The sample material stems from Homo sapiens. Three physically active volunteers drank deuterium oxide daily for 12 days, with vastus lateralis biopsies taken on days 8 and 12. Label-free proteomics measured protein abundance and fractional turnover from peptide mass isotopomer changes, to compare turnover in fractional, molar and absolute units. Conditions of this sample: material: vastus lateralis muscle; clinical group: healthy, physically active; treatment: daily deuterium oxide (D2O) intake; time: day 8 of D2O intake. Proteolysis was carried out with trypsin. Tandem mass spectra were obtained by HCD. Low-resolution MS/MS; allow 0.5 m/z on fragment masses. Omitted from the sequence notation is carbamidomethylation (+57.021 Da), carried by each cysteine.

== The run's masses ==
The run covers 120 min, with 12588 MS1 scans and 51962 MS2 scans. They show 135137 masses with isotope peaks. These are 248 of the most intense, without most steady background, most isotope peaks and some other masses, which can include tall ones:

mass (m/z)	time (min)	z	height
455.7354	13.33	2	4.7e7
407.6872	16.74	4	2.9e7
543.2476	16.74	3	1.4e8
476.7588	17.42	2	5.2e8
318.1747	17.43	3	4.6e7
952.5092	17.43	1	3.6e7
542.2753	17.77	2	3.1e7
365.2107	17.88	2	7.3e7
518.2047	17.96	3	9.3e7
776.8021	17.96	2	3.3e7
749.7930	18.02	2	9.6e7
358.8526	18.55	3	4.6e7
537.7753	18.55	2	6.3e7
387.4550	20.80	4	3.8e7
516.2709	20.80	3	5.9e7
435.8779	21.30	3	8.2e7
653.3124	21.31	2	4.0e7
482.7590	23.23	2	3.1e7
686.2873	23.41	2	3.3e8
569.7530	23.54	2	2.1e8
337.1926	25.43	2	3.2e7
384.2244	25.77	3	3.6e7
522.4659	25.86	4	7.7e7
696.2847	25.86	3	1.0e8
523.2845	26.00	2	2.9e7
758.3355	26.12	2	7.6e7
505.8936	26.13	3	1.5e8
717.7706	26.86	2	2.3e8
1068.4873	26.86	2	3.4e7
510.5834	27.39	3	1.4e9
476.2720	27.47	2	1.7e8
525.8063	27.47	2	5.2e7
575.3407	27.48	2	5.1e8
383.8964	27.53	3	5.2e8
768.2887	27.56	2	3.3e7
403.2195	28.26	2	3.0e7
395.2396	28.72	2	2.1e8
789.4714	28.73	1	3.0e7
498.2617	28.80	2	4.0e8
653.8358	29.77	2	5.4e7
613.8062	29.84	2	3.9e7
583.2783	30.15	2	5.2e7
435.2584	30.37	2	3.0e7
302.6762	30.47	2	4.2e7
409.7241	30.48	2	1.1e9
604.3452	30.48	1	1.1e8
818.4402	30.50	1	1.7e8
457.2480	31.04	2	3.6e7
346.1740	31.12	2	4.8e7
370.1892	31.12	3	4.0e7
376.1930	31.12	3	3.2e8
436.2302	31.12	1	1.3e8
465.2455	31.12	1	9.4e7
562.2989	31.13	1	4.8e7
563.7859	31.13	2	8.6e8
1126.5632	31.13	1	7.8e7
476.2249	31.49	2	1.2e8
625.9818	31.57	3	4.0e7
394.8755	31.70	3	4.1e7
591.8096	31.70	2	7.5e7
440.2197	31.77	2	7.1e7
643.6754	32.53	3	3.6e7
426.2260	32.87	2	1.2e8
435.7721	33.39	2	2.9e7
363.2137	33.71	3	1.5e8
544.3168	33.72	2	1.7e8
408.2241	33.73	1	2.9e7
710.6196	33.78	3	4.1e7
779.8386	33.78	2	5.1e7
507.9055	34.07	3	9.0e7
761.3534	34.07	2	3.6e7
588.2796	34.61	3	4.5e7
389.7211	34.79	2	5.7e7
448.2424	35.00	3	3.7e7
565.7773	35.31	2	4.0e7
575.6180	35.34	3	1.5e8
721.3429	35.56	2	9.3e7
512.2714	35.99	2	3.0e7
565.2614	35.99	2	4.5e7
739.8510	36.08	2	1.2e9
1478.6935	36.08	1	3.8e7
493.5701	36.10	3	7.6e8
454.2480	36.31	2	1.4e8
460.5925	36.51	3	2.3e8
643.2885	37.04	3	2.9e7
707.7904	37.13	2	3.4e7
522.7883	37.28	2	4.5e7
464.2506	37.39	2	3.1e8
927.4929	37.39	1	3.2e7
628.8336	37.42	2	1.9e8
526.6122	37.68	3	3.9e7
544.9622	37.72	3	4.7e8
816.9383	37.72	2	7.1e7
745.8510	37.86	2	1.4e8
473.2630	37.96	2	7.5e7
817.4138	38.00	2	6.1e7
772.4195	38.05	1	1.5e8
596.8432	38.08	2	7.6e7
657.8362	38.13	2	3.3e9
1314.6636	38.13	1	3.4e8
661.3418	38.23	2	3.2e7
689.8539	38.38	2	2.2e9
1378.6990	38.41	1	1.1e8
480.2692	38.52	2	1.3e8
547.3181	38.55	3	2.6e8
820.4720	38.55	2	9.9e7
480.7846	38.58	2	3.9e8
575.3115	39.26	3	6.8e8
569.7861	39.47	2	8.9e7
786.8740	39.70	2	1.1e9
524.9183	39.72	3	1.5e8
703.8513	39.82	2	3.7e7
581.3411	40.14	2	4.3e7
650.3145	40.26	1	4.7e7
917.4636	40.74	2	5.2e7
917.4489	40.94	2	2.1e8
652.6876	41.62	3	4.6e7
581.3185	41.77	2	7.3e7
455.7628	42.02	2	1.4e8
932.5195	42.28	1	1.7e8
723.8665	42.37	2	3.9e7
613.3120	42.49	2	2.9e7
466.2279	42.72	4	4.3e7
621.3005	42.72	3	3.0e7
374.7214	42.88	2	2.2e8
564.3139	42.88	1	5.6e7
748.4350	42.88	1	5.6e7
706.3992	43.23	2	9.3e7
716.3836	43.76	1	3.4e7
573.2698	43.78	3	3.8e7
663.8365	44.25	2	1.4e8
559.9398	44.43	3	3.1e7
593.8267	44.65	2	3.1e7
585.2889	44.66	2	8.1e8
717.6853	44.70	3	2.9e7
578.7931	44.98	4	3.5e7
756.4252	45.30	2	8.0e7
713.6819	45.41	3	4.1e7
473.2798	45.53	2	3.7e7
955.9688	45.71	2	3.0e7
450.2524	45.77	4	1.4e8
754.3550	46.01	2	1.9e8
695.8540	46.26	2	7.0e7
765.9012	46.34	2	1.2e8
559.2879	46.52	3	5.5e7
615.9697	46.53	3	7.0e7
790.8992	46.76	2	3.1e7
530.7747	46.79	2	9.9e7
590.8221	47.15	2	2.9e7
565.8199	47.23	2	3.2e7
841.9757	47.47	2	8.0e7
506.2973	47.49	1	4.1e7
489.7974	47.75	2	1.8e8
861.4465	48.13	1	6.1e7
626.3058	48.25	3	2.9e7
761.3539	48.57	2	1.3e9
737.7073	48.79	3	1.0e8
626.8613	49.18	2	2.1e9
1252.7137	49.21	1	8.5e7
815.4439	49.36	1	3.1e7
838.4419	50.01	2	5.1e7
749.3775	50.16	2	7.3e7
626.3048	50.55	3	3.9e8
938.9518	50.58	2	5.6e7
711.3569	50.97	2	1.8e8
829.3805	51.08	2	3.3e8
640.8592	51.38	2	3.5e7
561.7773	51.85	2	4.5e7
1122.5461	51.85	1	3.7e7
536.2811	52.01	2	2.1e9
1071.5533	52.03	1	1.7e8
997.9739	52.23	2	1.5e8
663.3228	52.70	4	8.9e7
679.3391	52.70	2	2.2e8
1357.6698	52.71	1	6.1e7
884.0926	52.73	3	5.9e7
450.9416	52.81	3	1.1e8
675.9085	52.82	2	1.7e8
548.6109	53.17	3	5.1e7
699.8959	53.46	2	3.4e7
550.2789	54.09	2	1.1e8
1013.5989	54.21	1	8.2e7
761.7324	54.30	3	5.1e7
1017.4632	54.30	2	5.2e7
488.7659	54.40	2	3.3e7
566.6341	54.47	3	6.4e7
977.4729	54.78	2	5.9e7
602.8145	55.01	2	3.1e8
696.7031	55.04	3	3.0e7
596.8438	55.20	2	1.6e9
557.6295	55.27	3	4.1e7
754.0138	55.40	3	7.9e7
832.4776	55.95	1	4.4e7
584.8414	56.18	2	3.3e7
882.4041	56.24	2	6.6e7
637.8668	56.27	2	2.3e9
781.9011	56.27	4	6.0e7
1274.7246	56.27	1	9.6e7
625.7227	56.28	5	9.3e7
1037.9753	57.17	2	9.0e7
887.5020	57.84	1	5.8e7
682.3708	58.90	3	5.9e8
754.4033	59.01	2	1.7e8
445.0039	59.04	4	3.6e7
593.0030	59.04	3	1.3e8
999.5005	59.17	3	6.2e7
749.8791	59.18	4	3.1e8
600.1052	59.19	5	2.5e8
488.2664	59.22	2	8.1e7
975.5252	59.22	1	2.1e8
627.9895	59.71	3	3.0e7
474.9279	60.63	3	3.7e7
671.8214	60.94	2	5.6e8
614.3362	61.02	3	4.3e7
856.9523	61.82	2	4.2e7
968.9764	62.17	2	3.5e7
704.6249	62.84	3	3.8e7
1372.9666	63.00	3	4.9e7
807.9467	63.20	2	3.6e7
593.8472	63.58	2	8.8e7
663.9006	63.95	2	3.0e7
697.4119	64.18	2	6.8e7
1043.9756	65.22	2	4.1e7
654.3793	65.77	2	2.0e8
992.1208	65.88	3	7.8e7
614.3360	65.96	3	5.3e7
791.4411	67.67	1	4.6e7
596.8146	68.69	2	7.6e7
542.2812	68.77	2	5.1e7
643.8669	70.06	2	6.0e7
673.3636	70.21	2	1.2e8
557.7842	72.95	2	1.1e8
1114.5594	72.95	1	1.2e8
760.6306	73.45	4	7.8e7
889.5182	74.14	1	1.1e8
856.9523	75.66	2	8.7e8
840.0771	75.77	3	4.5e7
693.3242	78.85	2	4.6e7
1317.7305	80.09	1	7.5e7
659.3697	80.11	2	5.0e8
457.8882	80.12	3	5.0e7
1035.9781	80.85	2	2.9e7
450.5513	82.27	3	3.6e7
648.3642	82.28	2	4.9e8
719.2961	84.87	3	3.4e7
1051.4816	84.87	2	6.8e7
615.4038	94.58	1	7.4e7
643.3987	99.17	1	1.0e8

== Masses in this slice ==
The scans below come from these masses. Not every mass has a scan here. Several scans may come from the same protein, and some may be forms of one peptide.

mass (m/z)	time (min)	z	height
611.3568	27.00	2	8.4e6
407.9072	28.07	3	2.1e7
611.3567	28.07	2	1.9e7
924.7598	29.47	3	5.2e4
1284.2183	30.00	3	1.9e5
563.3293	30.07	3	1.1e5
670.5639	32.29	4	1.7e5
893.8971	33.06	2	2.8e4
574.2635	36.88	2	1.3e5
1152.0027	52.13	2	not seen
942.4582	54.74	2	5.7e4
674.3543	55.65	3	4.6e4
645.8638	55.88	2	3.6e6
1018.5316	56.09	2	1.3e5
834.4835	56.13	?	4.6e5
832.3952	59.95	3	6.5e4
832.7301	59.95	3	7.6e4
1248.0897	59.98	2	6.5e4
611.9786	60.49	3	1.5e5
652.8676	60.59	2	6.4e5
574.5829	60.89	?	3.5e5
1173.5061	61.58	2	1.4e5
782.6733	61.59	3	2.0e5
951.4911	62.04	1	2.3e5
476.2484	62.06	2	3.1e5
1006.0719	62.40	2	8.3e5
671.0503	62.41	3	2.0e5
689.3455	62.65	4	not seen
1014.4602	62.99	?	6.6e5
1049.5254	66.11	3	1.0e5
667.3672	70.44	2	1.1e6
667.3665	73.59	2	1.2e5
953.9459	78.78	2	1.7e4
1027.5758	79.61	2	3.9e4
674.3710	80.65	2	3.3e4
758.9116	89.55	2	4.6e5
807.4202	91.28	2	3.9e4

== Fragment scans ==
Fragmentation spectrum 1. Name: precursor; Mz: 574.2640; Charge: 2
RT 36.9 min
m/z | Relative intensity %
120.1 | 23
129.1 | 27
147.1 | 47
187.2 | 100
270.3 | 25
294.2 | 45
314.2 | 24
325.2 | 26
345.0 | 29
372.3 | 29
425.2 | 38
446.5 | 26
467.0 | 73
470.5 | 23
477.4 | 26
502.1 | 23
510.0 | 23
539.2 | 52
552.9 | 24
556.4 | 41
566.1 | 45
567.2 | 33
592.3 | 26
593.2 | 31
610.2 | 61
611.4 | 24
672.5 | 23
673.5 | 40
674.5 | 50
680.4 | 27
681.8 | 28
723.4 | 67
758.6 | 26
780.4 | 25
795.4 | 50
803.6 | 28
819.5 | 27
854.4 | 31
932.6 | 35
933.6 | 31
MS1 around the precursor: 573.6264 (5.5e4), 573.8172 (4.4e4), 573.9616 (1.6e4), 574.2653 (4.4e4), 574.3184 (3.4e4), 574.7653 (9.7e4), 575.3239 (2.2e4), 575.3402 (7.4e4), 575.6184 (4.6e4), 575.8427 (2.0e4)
Peptide: [Carbamyl]-DGHGEAIMFK
Confidence: 0.60
Also possible: another sequence or form [0.40]
Ions assigned:
mz,ion
147.1,y1
294.2,y2
425.2,y3
795.4,y7
932.6,y8
467.0,y8(2+)
539.2,b5
270.3,b5(2+)
610.2,b6
723.4,b7
854.4,b8
129.1,y1-H2O
592.3,b6-H2O
325.2,a3
120.1,imm F
611.4,b6+i

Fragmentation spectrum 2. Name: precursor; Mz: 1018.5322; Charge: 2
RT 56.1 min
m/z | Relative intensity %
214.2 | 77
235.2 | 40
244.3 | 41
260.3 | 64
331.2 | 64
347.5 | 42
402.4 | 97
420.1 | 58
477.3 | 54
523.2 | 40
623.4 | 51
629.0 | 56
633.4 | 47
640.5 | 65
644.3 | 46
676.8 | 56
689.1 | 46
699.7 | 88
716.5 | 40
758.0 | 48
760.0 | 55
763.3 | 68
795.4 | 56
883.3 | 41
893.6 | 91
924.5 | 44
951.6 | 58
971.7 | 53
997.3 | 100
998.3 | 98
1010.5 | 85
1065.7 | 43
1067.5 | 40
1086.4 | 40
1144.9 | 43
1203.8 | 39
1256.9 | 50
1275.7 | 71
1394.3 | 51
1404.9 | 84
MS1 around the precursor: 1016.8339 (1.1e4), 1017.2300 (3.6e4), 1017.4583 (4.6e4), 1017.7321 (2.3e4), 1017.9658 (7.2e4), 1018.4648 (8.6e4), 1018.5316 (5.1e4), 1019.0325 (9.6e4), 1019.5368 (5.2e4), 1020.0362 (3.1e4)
Peptide: [Carbamyl]-AVGPHQFLGDQEAIQAAIK
Confidence: 0.75
Also possible: another sequence or form [0.25]
Ions assigned:
mz,ion
260.3,y2
331.2,y3
402.4,y4
971.7,y9
1086.4,y10
1256.9,y12
629.0,y12(2+)
214.2,b2
633.4,b6
893.6,b8
1065.7,b10

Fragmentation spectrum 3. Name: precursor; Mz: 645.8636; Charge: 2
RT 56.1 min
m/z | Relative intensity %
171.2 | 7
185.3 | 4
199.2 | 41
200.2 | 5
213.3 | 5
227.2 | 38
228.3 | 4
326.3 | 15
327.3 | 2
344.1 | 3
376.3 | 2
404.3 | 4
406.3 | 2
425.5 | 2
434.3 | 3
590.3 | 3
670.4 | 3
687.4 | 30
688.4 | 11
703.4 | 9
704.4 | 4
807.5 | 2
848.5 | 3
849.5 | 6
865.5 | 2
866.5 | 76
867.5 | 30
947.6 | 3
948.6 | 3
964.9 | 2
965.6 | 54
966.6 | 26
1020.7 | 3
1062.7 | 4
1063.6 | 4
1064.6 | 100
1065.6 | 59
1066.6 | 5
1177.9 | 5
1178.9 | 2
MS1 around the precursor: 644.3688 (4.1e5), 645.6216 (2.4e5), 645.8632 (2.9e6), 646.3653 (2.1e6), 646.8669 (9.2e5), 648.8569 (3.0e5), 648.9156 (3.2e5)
Peptide: LLVHQRMHTR
Confidence: 0.90
Ions assigned:
mz,ion
965.6,y7
1064.6,y8
1177.9,y9
227.2,b2
326.3,b3
947.6,y7-H2O
948.6,y7-NH3
199.2,a2
966.6,y7+i
1065.6,y8+i
1178.9,y9+i

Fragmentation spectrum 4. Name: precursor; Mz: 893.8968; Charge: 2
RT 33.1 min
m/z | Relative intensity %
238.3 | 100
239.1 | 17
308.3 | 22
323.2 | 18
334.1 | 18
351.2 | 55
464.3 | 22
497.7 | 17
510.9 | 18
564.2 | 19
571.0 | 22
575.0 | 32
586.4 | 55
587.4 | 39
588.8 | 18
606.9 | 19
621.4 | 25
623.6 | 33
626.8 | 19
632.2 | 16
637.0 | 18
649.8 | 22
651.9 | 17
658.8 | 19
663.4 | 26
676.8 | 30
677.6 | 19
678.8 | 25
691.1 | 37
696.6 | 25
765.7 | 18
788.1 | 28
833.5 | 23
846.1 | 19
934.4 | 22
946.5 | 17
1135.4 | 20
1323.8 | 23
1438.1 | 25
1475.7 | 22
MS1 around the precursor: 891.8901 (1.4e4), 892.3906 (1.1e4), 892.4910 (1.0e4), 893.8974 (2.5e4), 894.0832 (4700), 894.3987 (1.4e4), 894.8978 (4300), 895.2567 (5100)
Peptide: [Carbamyl]-GHIISDGGCTCPGDVAK
Confidence: 0.35
Also possible: another sequence or form [0.65]
Ions assigned:
mz,ion
586.4,y6
1323.8,y13
238.3,b2
351.2,b3
464.3,b4
649.8,b12(2+)
323.2,a3

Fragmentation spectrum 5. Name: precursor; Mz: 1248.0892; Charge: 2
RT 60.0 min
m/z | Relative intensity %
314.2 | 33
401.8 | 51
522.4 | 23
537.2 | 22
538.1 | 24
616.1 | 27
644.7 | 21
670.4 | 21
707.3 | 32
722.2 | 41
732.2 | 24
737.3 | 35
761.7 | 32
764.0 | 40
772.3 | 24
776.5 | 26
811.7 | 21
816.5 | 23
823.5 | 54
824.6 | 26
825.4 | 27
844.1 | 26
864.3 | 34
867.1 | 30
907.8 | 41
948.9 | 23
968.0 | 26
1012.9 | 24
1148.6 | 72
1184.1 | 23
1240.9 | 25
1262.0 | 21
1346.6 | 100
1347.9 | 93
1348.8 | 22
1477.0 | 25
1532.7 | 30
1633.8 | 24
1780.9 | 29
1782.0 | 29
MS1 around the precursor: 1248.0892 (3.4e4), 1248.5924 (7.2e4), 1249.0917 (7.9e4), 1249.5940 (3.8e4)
Peptide: VLTVACAFTGEPTPEVTWSCGGR
Confidence: 0.90
Ions assigned:
mz,ion
722.2,y6
823.5,y7
1148.6,y10
1346.6,y12
1532.7,y14
1633.8,y15
1780.9,y16
314.2,b3
644.7,b6
1347.9,b13
824.6,y7+i
1348.8,b13+i
1782.0,y16+i

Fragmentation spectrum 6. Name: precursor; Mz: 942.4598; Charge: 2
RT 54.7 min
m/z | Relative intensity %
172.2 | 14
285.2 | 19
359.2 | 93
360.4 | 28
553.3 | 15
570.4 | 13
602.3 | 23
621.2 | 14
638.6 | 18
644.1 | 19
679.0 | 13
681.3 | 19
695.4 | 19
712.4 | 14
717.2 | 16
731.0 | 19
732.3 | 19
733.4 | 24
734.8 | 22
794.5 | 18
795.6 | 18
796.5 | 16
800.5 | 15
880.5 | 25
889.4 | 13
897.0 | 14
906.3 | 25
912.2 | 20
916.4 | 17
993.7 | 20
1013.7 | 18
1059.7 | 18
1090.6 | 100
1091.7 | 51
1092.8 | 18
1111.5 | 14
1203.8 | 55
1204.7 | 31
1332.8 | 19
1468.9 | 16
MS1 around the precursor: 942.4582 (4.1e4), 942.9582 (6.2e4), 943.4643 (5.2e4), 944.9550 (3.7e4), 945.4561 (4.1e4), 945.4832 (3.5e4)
Peptide: [Carbamyl]-QLMHQLPIYDQDPSR
Confidence: 0.90
Ions assigned:
mz,ion
359.2,y3
602.3,y5
717.2,y6
880.5,y7
1090.6,y9
1203.8,y10
1468.9,y12
800.5,y13(2+)
172.2,b1
285.2,b2
553.3,b4
681.3,b5
794.5,b6
360.4,y3+i
1091.7,y9+i
1204.7,y10+i

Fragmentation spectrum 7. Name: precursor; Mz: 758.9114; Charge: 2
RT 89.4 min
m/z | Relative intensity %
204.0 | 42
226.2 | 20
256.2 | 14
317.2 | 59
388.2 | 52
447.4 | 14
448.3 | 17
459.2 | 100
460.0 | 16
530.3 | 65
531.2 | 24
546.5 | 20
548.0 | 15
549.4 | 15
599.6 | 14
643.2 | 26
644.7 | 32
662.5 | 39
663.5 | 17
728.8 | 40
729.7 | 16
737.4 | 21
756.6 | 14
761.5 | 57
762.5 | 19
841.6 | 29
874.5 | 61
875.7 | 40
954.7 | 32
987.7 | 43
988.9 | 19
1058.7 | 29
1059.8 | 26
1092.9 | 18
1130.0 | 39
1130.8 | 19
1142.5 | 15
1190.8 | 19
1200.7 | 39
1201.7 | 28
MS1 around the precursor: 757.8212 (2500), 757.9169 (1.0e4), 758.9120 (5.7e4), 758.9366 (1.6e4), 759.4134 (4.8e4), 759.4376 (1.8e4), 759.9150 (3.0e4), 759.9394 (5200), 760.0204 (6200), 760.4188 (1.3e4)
Peptide: [Carbamyl]-CLAAALIVLTESGR
Confidence: 0.90
Ions assigned:
mz,ion
448.3,y4
549.4,y5
662.5,y6
761.5,y7
874.5,y8
987.7,y9
1058.7,y10
1200.7,y12
204.0,b1
317.2,b2
388.2,b3
459.2,b4
530.3,b5
643.2,b6
756.6,b7
460.0,b4+i
531.2,b5+i
663.5,y6+i
762.5,y7+i
875.7,y8+i
1201.7,y12+i

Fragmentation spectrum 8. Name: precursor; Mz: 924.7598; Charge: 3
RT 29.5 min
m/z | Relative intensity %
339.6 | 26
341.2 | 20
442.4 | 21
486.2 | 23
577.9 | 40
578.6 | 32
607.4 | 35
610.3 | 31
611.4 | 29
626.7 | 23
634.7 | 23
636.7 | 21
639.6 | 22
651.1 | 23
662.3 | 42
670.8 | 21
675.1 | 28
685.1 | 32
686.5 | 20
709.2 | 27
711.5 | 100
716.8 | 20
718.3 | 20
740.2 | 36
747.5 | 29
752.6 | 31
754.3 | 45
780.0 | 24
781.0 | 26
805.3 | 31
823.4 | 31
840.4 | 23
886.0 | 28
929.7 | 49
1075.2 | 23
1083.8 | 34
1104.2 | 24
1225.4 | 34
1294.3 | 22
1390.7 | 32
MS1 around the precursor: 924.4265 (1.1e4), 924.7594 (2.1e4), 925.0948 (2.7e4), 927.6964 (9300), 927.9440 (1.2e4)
Peptide: none found

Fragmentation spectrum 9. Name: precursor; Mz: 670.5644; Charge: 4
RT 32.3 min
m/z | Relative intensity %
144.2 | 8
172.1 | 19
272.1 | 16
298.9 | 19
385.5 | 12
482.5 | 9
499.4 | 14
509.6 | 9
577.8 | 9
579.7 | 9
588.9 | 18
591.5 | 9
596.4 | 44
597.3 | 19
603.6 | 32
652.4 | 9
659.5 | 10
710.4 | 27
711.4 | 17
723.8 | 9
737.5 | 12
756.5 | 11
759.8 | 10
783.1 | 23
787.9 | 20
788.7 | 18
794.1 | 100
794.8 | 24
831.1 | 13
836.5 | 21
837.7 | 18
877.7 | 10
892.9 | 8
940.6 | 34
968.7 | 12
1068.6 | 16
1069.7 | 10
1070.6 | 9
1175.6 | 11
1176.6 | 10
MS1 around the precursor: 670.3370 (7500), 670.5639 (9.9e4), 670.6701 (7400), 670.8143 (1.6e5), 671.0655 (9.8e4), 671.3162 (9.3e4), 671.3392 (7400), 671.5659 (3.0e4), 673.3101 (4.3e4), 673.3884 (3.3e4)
Peptide: no peptide assigned

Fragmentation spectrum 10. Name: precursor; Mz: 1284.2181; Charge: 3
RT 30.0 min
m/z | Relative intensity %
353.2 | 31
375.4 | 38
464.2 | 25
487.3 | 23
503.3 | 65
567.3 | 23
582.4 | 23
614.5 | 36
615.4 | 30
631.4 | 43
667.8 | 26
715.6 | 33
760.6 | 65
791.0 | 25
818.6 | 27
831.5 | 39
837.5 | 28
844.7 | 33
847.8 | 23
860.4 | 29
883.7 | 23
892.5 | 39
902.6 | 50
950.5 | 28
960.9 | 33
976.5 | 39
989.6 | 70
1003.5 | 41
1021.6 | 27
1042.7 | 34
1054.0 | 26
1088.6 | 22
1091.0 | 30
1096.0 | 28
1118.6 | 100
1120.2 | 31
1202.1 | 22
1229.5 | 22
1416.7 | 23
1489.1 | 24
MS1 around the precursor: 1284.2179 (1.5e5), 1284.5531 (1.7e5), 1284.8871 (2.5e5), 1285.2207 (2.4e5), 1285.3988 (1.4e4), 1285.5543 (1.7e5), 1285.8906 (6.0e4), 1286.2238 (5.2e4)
Peptide: ETPWHGQGQGQDQDQDQDQGQGPSQESAAEQGAVEK
Confidence: 0.90
Ions assigned:
mz,ion
375.4,y3
503.3,y5
631.4,y6
760.6,y7
831.5,y8
902.6,y9
989.6,y10
1118.6,y11
1021.6,b9
1229.5,y12-NH3
1003.5,b9-H2O

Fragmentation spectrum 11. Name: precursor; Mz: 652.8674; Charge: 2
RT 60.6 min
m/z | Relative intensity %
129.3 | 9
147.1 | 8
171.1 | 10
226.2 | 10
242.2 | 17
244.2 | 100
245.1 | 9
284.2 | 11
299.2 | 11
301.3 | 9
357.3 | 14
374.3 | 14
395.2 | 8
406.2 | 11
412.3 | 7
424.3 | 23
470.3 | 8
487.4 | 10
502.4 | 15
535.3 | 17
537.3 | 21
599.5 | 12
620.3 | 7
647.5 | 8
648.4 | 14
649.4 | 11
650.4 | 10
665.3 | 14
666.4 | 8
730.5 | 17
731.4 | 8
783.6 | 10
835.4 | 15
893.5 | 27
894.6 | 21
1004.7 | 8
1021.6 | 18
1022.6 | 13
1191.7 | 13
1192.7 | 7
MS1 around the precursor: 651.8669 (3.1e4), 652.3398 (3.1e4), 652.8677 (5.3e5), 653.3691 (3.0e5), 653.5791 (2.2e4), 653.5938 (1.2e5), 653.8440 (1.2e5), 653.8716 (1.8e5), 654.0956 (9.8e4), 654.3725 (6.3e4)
Peptide: LGLQYMELIPK
Confidence: 0.99
Ions assigned:
mz,ion
147.1,y1
244.2,y2
357.3,y3
470.3,y4
599.5,y5
730.5,y6
893.5,y7
1021.6,y8
1191.7,y10
171.1,b2
284.2,b3
412.3,b4
835.4,b7
226.2,y2-H2O
502.4,y8-H2O(2+)
395.2,b4-NH3
731.4,y6+i
1022.6,y8+i
1192.7,y10+i

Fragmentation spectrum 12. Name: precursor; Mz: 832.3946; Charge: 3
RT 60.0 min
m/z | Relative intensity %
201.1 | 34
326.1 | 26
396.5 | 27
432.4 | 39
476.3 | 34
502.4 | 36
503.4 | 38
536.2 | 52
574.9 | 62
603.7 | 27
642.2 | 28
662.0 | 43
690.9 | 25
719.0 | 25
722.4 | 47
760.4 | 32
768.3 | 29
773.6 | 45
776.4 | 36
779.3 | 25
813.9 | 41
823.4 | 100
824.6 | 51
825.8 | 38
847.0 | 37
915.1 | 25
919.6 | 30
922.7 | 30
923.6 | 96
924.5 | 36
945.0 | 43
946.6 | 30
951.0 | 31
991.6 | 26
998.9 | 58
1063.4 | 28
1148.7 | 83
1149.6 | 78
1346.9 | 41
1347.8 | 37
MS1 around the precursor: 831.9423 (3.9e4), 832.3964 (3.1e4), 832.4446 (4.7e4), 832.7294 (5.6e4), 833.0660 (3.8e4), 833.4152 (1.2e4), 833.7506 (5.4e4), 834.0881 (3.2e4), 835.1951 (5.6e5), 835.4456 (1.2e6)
The same neutral mass as scan 5, at another charge and at about the same time. The peaks in common include scan 5's y6, y7, y10 and y12.
Peptide: VLTVACAFTGEPTPEVTWSCGGR
Confidence: 0.90
Ions assigned:
mz,ion
536.2,y5
722.4,y6
823.4,y7
922.7,y8
1148.7,y10
1346.9,y12
946.6,b9-NH3

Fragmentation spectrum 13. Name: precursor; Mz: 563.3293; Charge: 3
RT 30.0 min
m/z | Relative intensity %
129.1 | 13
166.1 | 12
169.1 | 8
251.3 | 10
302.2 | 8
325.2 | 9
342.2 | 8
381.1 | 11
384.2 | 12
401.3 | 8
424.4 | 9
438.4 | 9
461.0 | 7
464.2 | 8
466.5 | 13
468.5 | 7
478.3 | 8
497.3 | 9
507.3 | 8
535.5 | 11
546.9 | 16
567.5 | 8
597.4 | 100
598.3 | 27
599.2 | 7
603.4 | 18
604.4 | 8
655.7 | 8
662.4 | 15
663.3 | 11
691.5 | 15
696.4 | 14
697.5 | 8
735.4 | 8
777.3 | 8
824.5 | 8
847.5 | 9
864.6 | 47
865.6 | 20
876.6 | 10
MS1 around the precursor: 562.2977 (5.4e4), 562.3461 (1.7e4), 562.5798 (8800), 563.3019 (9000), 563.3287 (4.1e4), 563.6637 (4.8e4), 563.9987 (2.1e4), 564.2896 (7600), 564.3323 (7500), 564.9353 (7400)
Peptide: KPVLEEKPAVPVPER
Confidence: 0.99
Ions assigned:
mz,ion
401.3,y3
597.4,y5
864.6,y8
325.2,b3
438.4,b4
567.5,b5
824.5,b7
847.5,y8-NH3
384.2,y7(2+) or y3-NH3
696.4,y6 or b6
598.3,y5+i
865.6,y8+i

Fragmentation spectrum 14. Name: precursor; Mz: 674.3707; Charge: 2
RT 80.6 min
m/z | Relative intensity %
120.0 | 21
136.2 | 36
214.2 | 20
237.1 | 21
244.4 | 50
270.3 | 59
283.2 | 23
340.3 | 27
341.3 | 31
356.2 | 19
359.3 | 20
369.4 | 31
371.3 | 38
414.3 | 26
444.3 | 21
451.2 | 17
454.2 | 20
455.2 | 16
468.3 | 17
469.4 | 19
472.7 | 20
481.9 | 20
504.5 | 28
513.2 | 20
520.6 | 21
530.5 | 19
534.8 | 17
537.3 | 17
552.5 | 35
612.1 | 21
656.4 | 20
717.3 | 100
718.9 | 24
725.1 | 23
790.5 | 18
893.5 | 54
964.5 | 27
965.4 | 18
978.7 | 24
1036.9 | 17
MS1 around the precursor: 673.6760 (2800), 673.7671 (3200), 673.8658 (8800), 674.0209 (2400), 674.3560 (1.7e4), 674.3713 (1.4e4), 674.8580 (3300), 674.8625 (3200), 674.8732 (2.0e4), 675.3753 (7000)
Peptide: no peptide assigned

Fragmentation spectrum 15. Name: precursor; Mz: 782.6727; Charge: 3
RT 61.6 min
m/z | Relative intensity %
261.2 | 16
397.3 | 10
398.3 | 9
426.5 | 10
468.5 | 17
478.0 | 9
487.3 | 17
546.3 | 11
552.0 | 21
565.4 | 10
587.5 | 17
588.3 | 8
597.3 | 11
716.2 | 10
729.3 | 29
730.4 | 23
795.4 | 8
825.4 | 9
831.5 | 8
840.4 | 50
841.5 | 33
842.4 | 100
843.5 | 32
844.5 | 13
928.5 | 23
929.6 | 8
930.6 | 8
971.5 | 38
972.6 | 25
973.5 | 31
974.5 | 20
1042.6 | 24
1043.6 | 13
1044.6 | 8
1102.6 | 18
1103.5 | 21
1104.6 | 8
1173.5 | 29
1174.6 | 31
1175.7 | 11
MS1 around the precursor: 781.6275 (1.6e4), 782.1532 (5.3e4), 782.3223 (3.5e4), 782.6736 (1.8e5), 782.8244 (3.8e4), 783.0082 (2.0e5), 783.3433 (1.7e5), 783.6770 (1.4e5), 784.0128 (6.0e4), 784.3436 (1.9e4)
Peptide: [Carbamyl]-ASSHSTDLMEAMAMGSVEASYK
Confidence: 0.80
Also possible: another sequence or form [0.20]
Ions assigned:
mz,ion
397.3,y3
597.3,y5
840.4,y8
971.5,y9
1042.6,y10
729.3,b7
842.4,b8
973.5,b9
487.3,b9(2+)
1102.6,b10
552.0,b10(2+)
261.2,a3
587.5,y11(2+) or b11(2+)
1173.5,y11 or b11
841.5,y8+i
843.5,b8+i
972.6,y9+i
974.5,b9+i
1043.6,y10+i

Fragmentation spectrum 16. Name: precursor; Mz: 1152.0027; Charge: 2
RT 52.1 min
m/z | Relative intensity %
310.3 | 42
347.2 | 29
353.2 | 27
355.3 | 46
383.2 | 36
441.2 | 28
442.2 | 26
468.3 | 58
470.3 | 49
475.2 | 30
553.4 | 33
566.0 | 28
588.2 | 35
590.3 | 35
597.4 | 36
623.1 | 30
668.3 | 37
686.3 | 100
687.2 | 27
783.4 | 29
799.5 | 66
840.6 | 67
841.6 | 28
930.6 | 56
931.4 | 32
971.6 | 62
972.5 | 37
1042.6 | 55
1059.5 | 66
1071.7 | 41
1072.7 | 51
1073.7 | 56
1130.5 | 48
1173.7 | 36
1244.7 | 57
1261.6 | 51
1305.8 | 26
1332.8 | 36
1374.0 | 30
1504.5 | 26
Peptide: ASSHSTDLMEAMAMGSVEASYK
Confidence: 0.99
Ions assigned:
mz,ion
310.3,y2
468.3,y4
597.4,y5
783.4,y7
840.6,y8
971.6,y9
1042.6,y10
1173.7,y11
1244.7,y12
623.1,y12(2+)
1504.5,y14
383.2,b4
470.3,b5
686.3,b7
799.5,b8
930.6,b9
1059.5,b10
1130.5,b11
566.0,b11(2+)
1261.6,b12
1332.8,b13
553.4,b6-H2O
668.3,b7-H2O
687.2,b7+i
841.6,y8+i
931.4,b9+i
972.5,y9+i

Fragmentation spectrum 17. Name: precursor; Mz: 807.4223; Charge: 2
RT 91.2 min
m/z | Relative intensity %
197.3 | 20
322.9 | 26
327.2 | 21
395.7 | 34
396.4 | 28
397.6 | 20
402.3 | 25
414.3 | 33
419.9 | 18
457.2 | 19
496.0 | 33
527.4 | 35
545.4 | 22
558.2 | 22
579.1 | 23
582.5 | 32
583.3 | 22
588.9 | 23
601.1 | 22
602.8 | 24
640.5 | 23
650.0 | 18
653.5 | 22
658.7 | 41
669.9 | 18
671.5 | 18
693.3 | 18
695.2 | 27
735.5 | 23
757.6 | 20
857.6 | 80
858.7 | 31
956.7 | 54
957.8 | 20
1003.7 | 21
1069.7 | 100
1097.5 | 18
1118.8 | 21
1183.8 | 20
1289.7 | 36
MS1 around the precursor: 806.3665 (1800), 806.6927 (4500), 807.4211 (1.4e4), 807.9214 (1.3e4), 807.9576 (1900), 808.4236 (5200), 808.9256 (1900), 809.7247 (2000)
Peptide: [Carbamyl]-DVSSIIVAFGYPFR
Confidence: 0.30
Also possible: another sequence or form [0.70]
Ions assigned:
mz,ion
582.5,y4
857.6,y7
956.7,y8
1069.7,y9
545.4,b5
757.6,b7
402.3,y3-NH3
327.2,b3-H2O
414.3,b4-H2O
527.4,b5-H2O
640.5,b6-H2O
858.7,y7+i
957.8,y8+i

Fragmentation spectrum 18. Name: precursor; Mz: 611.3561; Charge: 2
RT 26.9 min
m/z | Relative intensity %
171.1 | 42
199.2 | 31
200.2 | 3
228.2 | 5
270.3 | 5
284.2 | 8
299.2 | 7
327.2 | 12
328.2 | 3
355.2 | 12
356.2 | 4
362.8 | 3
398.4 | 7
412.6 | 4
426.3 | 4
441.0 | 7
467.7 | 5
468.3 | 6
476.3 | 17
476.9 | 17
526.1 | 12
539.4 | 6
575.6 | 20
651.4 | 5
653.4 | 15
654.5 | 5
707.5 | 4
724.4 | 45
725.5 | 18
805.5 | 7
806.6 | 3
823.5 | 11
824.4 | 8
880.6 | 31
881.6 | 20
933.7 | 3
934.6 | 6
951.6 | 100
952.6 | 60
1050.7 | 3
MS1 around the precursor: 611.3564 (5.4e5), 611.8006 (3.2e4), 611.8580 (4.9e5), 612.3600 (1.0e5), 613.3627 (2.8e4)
Peptide: LGVQKGVLHDR
Confidence: 0.85
Also possible: another sequence or form [0.15]
Ions assigned:
mz,ion
476.9,y8(2+)
171.1,b2
270.3,b3
398.4,b4
934.6,y8-H2O
526.1,b5 or y9(2+)

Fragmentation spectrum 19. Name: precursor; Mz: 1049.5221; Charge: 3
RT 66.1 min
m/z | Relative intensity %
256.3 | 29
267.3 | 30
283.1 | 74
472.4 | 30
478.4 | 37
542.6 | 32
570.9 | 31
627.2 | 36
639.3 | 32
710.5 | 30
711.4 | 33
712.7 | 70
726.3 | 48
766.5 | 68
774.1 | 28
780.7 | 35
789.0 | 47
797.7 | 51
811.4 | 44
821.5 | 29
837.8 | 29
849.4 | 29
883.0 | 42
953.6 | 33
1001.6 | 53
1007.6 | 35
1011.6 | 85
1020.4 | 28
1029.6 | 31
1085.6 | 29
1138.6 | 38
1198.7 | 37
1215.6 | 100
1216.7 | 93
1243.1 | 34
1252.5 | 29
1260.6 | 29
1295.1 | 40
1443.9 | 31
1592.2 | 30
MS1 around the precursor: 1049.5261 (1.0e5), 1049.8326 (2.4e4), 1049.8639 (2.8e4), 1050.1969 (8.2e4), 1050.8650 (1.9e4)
Peptide: FQEHLQLQNLGINPAN[Deamidated]IGFSTLTMESDK
Confidence: 0.40
Also possible: FQEHLQLQNLGIN[Deamidated]PANIGFSTLTMESDK [0.20]; FQEHLQLQNLGINPANIGFSTLTMESDK at M+1 [0.05]; another sequence or form [0.35]
Ions assigned, taking the likeliest candidate:
mz,ion
478.4,y4
710.5,y6
1011.6,y9
1215.6,y11
1138.6,b9
711.4,b12(2+)
1260.6,b23-H2O(2+)
1216.7,y11+i

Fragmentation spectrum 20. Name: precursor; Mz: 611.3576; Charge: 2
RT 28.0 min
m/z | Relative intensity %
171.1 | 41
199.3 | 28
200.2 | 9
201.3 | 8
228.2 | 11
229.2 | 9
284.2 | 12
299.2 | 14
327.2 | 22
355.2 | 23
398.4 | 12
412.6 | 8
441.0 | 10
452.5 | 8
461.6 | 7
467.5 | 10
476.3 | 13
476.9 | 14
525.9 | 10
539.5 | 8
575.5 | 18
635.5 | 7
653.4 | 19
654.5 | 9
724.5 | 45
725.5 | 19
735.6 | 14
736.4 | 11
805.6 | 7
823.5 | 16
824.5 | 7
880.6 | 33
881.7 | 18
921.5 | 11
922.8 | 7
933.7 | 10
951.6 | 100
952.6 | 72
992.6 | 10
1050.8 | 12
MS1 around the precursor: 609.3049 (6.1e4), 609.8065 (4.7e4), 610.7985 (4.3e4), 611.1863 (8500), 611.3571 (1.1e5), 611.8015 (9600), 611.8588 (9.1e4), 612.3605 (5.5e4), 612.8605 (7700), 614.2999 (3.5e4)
The same precursor as scan 18. The peaks in common include that scan's b2, b4 and y8(2+).
Peptide: LGVQKGVLHDR
Confidence: 0.90
Ions assigned:
mz,ion
412.6,y7(2+)
476.9,y8(2+)
171.1,b2
398.4,b4

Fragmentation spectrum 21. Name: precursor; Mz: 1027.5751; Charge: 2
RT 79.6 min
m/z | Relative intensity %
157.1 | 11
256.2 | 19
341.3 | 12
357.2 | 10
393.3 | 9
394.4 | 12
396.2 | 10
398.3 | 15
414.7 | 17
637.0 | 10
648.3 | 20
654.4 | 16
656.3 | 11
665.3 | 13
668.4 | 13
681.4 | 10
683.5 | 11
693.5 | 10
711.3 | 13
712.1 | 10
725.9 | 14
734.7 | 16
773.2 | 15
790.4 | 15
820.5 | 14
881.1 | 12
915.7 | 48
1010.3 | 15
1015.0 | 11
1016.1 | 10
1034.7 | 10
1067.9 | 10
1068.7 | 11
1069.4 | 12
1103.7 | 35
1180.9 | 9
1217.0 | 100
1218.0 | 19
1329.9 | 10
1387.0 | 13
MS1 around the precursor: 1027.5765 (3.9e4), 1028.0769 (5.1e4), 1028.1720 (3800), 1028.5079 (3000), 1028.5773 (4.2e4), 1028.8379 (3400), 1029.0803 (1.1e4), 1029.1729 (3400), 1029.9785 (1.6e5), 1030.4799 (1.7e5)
Peptide: [Carbamyl]-LVIGQNGILSTPAVSCIIR
Confidence: 0.80
Also possible: another sequence or form [0.20]
Ions assigned:
mz,ion
648.3,y5
915.7,y8
1103.7,y10
1217.0,y11
1329.9,y12
1387.0,y13
157.1,b1
256.2,b2
668.4,b6
820.5,b8-H2O
341.3,a3
1218.0,y11+i

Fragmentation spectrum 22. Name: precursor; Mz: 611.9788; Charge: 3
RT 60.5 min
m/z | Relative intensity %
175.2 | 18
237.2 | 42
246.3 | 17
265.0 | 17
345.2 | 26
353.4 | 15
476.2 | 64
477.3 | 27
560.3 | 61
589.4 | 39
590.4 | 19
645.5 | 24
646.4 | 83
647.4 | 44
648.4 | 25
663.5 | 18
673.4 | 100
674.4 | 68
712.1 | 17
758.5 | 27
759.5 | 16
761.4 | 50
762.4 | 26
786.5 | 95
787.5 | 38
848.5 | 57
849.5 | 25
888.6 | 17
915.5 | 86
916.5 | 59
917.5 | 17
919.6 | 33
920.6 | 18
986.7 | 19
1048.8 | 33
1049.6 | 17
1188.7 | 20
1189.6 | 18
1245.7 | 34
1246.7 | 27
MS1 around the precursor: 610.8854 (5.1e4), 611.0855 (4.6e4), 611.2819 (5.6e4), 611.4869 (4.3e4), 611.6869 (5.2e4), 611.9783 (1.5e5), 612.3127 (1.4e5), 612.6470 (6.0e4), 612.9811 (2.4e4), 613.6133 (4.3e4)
Peptide: QQNSSVAAPMM[Oxidation]VSNILK
Confidence: 0.55
Also possible: QQNSSVAAPM[Oxidation]MVSNILK [0.35]
Ions assigned, taking the likeliest candidate:
mz,ion
673.4,y6
476.2,y8(2+)
1048.8,y9
560.3,y10(2+)
645.5,y12(2+)
786.5,b8
353.4,b3-H2O
787.5,b8+i

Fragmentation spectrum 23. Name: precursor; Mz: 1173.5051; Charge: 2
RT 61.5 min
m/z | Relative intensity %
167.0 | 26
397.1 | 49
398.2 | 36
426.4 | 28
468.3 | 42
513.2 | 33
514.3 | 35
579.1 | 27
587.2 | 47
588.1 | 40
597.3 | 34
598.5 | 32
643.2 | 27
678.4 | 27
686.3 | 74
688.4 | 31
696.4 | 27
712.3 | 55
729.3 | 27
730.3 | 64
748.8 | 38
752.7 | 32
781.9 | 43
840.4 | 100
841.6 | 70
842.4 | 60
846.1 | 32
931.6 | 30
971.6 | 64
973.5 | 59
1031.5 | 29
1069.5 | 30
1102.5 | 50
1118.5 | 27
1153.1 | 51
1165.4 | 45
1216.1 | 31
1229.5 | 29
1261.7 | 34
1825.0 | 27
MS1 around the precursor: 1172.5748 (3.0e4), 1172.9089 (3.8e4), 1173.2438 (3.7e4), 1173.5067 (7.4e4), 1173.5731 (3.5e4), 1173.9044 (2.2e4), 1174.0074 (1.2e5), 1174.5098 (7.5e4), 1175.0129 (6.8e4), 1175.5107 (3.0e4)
Peptide: [Carbamyl]-ASSHSTDLMEAMAMGSVEASYK
Confidence: 0.30
Also possible: another sequence or form [0.70]
Ions assigned:
mz,ion
397.1,y3
468.3,y4
597.3,y5
696.4,y6
840.4,y8
971.6,y9
752.7,y14(2+)
426.4,b4
513.2,b5
729.3,b7
842.4,b8
973.5,b9
1102.5,b10
688.4,b13(2+)
579.1,y5-H2O or y11-NH3(2+)
587.2,y11(2+) or b11(2+)
678.4,y6-H2O or y13-H2O(2+)
1165.4,precursor-NH3(2+)

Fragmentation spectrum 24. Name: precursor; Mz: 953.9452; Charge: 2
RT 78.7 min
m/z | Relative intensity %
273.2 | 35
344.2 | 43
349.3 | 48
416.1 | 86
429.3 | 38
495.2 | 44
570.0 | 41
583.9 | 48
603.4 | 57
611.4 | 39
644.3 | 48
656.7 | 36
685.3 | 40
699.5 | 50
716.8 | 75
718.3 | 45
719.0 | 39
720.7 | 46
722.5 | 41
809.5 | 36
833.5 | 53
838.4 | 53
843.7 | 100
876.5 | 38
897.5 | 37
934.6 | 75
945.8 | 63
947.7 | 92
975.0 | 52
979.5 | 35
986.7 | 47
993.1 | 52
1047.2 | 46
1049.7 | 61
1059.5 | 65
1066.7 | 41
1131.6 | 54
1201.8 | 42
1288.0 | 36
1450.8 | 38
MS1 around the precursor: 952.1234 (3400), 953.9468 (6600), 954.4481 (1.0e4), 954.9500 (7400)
Peptide: [Carbamyl]-NDALEMVEETTWQGLK
Confidence: 0.30
Also possible: another sequence or form [0.70]
Ions assigned:
mz,ion
833.5,y7
1450.8,y12
273.2,b2
344.2,b3

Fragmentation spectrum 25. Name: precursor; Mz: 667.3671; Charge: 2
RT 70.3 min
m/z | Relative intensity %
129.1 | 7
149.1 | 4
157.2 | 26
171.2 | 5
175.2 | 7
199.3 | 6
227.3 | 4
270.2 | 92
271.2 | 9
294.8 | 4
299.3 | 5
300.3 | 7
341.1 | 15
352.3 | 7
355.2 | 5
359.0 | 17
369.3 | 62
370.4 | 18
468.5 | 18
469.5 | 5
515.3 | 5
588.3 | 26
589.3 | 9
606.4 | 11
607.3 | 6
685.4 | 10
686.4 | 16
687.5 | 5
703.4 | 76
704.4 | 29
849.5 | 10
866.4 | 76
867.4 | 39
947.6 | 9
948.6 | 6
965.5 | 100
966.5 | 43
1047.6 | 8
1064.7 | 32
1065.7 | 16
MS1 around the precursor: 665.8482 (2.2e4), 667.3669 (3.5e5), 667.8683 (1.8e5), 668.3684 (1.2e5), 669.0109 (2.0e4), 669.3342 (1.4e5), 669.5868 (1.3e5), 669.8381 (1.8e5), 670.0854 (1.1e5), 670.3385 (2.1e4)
Peptide: [Carbamyl]-LLVHQRMHTR
Confidence: 0.40
Also possible: another sequence or form [0.60]
Ions assigned:
mz,ion
175.2,y1
965.5,y7
1064.7,y8
157.2,b1
270.2,b2
369.3,b3
947.6,y7-H2O
1047.6,y8-NH3
352.3,b3-NH3
129.1,a1
606.4,a5
370.4,b3+i
948.6,y7-H2O+i
966.5,y7+i
1065.7,y8+i

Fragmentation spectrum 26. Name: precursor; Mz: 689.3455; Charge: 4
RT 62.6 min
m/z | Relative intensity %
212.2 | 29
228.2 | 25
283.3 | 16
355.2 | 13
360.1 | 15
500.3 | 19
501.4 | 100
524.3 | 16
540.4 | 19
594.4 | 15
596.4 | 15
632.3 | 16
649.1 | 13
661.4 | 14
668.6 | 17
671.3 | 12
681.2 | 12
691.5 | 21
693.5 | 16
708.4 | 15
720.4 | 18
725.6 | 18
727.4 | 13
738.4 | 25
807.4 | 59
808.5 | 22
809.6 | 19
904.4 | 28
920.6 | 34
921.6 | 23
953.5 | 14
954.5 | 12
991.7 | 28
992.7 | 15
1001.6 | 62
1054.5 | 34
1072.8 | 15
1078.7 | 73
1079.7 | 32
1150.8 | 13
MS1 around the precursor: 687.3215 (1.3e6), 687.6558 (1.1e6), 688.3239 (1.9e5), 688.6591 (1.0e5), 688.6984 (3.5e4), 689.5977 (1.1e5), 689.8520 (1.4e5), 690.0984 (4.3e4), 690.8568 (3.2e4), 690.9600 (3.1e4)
Peptide: no confident match

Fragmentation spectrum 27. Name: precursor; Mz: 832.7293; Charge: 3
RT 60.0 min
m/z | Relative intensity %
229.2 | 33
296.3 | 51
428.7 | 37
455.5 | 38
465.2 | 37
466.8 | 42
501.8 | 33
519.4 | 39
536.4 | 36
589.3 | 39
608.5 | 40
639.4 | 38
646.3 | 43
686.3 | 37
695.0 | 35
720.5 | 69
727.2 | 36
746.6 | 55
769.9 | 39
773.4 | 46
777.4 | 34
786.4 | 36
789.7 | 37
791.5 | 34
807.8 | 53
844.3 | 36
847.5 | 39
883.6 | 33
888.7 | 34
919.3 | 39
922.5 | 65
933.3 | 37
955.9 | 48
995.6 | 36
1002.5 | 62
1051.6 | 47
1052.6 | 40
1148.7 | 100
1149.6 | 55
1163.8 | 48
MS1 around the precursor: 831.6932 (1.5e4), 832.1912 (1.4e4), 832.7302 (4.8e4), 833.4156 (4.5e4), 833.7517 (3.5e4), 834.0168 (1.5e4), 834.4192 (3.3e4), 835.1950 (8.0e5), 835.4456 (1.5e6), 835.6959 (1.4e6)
Peptide: VLTVACAFTGEPTPEVTWSCGGR at M+1
Confidence: 0.60
Also possible: another sequence or form [0.40]
Ions assigned:
mz,ion
536.4,y5
922.5,y8
1051.6,y9
1148.7,y10

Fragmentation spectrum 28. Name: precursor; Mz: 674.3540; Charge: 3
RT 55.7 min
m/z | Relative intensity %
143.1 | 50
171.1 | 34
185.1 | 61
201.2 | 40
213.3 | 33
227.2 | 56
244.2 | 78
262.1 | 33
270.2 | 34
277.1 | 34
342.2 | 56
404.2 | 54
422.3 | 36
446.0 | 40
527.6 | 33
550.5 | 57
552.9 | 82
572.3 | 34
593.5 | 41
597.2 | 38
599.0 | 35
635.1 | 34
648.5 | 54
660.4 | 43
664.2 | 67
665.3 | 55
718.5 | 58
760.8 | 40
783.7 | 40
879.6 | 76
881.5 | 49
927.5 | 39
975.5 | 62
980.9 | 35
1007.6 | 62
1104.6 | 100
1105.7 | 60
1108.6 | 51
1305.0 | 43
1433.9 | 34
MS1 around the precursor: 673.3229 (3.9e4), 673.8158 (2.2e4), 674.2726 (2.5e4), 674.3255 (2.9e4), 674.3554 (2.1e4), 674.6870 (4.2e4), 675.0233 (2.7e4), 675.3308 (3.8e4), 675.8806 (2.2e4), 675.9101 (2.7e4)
Peptide: VIEVFEAEEVEVFEKPK
Confidence: 0.99
Ions assigned:
mz,ion
244.2,y2
648.5,y5
975.5,y8
1104.6,y9
552.9,y9(2+)
1433.9,y12
527.6,y13(3+)
213.3,b2
342.2,b3
760.8,b13(2+)
185.1,a2
1105.7,y9+i

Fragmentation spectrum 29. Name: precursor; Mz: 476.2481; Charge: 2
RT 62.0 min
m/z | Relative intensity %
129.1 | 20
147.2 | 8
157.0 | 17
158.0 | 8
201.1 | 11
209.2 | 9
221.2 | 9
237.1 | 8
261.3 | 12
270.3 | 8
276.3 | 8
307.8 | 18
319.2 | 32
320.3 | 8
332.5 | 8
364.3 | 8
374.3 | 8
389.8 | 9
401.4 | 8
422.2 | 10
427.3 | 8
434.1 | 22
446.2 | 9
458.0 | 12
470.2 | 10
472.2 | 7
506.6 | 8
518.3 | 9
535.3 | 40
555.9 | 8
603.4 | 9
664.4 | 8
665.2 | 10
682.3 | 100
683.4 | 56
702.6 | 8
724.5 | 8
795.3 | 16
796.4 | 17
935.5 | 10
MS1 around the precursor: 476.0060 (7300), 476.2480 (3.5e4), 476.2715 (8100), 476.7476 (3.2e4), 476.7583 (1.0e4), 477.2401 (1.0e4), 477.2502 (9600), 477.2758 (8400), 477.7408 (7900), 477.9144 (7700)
Peptide: [Carbamyl]-LIFTDGSR
Confidence: 0.85
Also possible: another sequence or form [0.15]
Ions assigned:
mz,ion
319.2,y3
434.1,y4
535.3,y5
682.3,y6
795.3,y7
157.0,b1
270.3,b2
518.3,b4
664.4,y6-H2O
665.2,y6-NH3
129.1,a1
683.4,y6+i

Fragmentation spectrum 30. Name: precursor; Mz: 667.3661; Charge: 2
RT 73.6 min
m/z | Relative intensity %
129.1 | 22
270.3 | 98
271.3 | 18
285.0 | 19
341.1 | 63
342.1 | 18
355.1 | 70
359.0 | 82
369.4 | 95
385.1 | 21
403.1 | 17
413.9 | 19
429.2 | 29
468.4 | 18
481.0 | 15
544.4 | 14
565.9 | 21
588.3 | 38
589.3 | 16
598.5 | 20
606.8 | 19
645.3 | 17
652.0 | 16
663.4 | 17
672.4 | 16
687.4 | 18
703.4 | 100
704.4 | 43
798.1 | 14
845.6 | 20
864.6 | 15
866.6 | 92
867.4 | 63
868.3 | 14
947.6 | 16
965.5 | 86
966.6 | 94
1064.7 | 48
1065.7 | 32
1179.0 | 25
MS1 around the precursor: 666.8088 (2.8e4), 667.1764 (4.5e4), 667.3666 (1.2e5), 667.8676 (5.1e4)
Peptide: [Carbamyl]-LLVHQRMHTR
Confidence: 0.40
Also possible: another sequence or form [0.60]
Ions assigned:
mz,ion
544.4,y4
965.5,y7
1064.7,y8
270.3,b2
369.4,b3
947.6,y7-H2O
129.1,a1
341.1,a3
1065.7,y8+i

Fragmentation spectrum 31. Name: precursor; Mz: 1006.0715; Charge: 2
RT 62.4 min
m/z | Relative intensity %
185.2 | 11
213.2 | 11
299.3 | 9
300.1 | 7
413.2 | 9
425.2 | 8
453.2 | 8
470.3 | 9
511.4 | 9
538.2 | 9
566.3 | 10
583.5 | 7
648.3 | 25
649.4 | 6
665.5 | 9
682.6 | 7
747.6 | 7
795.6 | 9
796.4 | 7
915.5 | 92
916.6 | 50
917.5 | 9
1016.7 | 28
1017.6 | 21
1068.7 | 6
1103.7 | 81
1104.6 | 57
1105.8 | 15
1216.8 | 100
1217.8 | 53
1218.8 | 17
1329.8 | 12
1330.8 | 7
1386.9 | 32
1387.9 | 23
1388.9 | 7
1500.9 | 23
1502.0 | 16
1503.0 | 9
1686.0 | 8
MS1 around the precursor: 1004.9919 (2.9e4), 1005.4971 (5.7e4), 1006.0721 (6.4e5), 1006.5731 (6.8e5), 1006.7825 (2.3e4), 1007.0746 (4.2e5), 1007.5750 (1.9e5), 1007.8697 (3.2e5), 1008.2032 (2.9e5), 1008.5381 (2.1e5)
Peptide: LVIGQNGILSTPAVSCIIR
Confidence: 0.99
Ions assigned:
mz,ion
648.3,y5
747.6,y6
915.5,y8
1016.7,y9
1103.7,y10
1216.8,y11
1329.8,y12
1386.9,y13
1500.9,y14
1686.0,y16
213.2,b2
511.4,b5
682.6,b7
795.6,b8
185.2,a2
1068.7,a11
665.5,b7-NH3 or y12(2+)
649.4,y5+i
916.6,y8+i
1017.6,y9+i
1104.6,y10+i
1217.8,y11+i
1330.8,y12+i
1387.9,y13+i
1502.0,y14+i

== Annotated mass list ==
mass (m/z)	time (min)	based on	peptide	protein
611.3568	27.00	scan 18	LGVQKGVLHDR	TANC1
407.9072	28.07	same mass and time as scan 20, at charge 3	LGVQKGVLHDR	TANC1
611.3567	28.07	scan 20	LGVQKGVLHDR	TANC1
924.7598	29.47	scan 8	unassigned	-
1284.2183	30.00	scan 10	ETPWHGQGQGQDQDQDQDQGQGPSQESAAEQGAVEK	SYPL2
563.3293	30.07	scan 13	KPVLEEKPAVPVPER	TTN
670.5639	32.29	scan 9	unassigned	-
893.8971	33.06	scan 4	[Carbamyl]-GHIISDGGCTCPGDVAK (only a guess)	GMPR, if the peptide is right
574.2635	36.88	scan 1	[Carbamyl]-DGHGEAIMFK (uncertain)	PADI2, if the peptide is right
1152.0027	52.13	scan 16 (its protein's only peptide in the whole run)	ASSHSTDLMEAMAMGSVEASYK	PKM (rests on one peptide)
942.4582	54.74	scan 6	[Carbamyl]-QLMHQLPIYDQDPSR	LMCD1
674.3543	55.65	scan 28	VIEVFEAEEVEVFEKPK	TTN
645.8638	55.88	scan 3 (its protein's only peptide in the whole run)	LLVHQRMHTR	ZNF268 (rests on one peptide)
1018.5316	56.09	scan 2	[Carbamyl]-AVGPHQFLGDQEAIQAAIK (uncertain)	BPGM, if the peptide is right
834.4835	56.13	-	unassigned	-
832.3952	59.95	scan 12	VLTVACAFTGEPTPEVTWSCGGR	TTN
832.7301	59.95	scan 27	VLTVACAFTGEPTPEVTWSCGGR at M+1 (uncertain)	TTN, if the peptide is right
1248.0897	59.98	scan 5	VLTVACAFTGEPTPEVTWSCGGR	TTN
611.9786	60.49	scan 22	QQNSSVAAPMM[Oxidation]VSNILK (site uncertain)	MED14
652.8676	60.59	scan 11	LGLQYMELIPK	LMCD1
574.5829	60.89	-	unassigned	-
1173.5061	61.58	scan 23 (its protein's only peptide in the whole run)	[Carbamyl]-ASSHSTDLMEAMAMGSVEASYK (only a guess)	PKM, if the peptide is right (rests on one peptide)
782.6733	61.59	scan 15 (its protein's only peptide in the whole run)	[Carbamyl]-ASSHSTDLMEAMAMGSVEASYK (uncertain)	PKM, if the peptide is right (rests on one peptide)
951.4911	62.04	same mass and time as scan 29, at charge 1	[Carbamyl]-LIFTDGSR	PGM1
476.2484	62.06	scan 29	[Carbamyl]-LIFTDGSR	PGM1
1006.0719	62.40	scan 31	LVIGQNGILSTPAVSCIIR	PGM1
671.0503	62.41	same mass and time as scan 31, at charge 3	LVIGQNGILSTPAVSCIIR	PGM1
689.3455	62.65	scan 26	unassigned	-
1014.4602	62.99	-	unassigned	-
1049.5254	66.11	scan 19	FQEHLQLQNLGINPAN[Deamidated]IGFSTLTMESDK (only a guess)	CLTC, if the peptide is right
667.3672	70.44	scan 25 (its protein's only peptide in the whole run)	[Carbamyl]-LLVHQRMHTR (only a guess)	ZNF268, if the peptide is right (rests on one peptide)
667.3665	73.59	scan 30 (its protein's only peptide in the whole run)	[Carbamyl]-LLVHQRMHTR (only a guess)	ZNF268, if the peptide is right (rests on one peptide)
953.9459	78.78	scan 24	[Carbamyl]-NDALEMVEETTWQGLK (only a guess)	ACADVL, if the peptide is right
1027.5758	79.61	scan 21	[Carbamyl]-LVIGQNGILSTPAVSCIIR (uncertain)	PGM1, if the peptide is right
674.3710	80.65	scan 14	unassigned	-
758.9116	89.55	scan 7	[Carbamyl]-CLAAALIVLTESGR	a variant or close relative of PKM
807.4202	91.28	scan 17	[Carbamyl]-DVSSIIVAFGYPFR (only a guess)	SYPL2, if the peptide is right

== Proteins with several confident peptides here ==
- Scans 5, 12, 13 and 28: 3 peptides of Titin (TTN, Q8WZ42). These scans cover residues 11348-11364, 11708-11722 and 34272-34294 of its 34350 residues. Scan 27 may belong here too.
- Scans 6 and 11: 2 peptides of LIM and cysteine-rich domains protein 1 (LMCD1, Q9NZU5). These scans cover residues 129-139 and 156-170 of its 365 residues.
- Scans 29 and 31: 2 peptides of Phosphoglucomutase-1 (PGM1, P36871). These scans cover residues 86-104 and 492-499 of its 562 residues. Scan 21 may belong here too.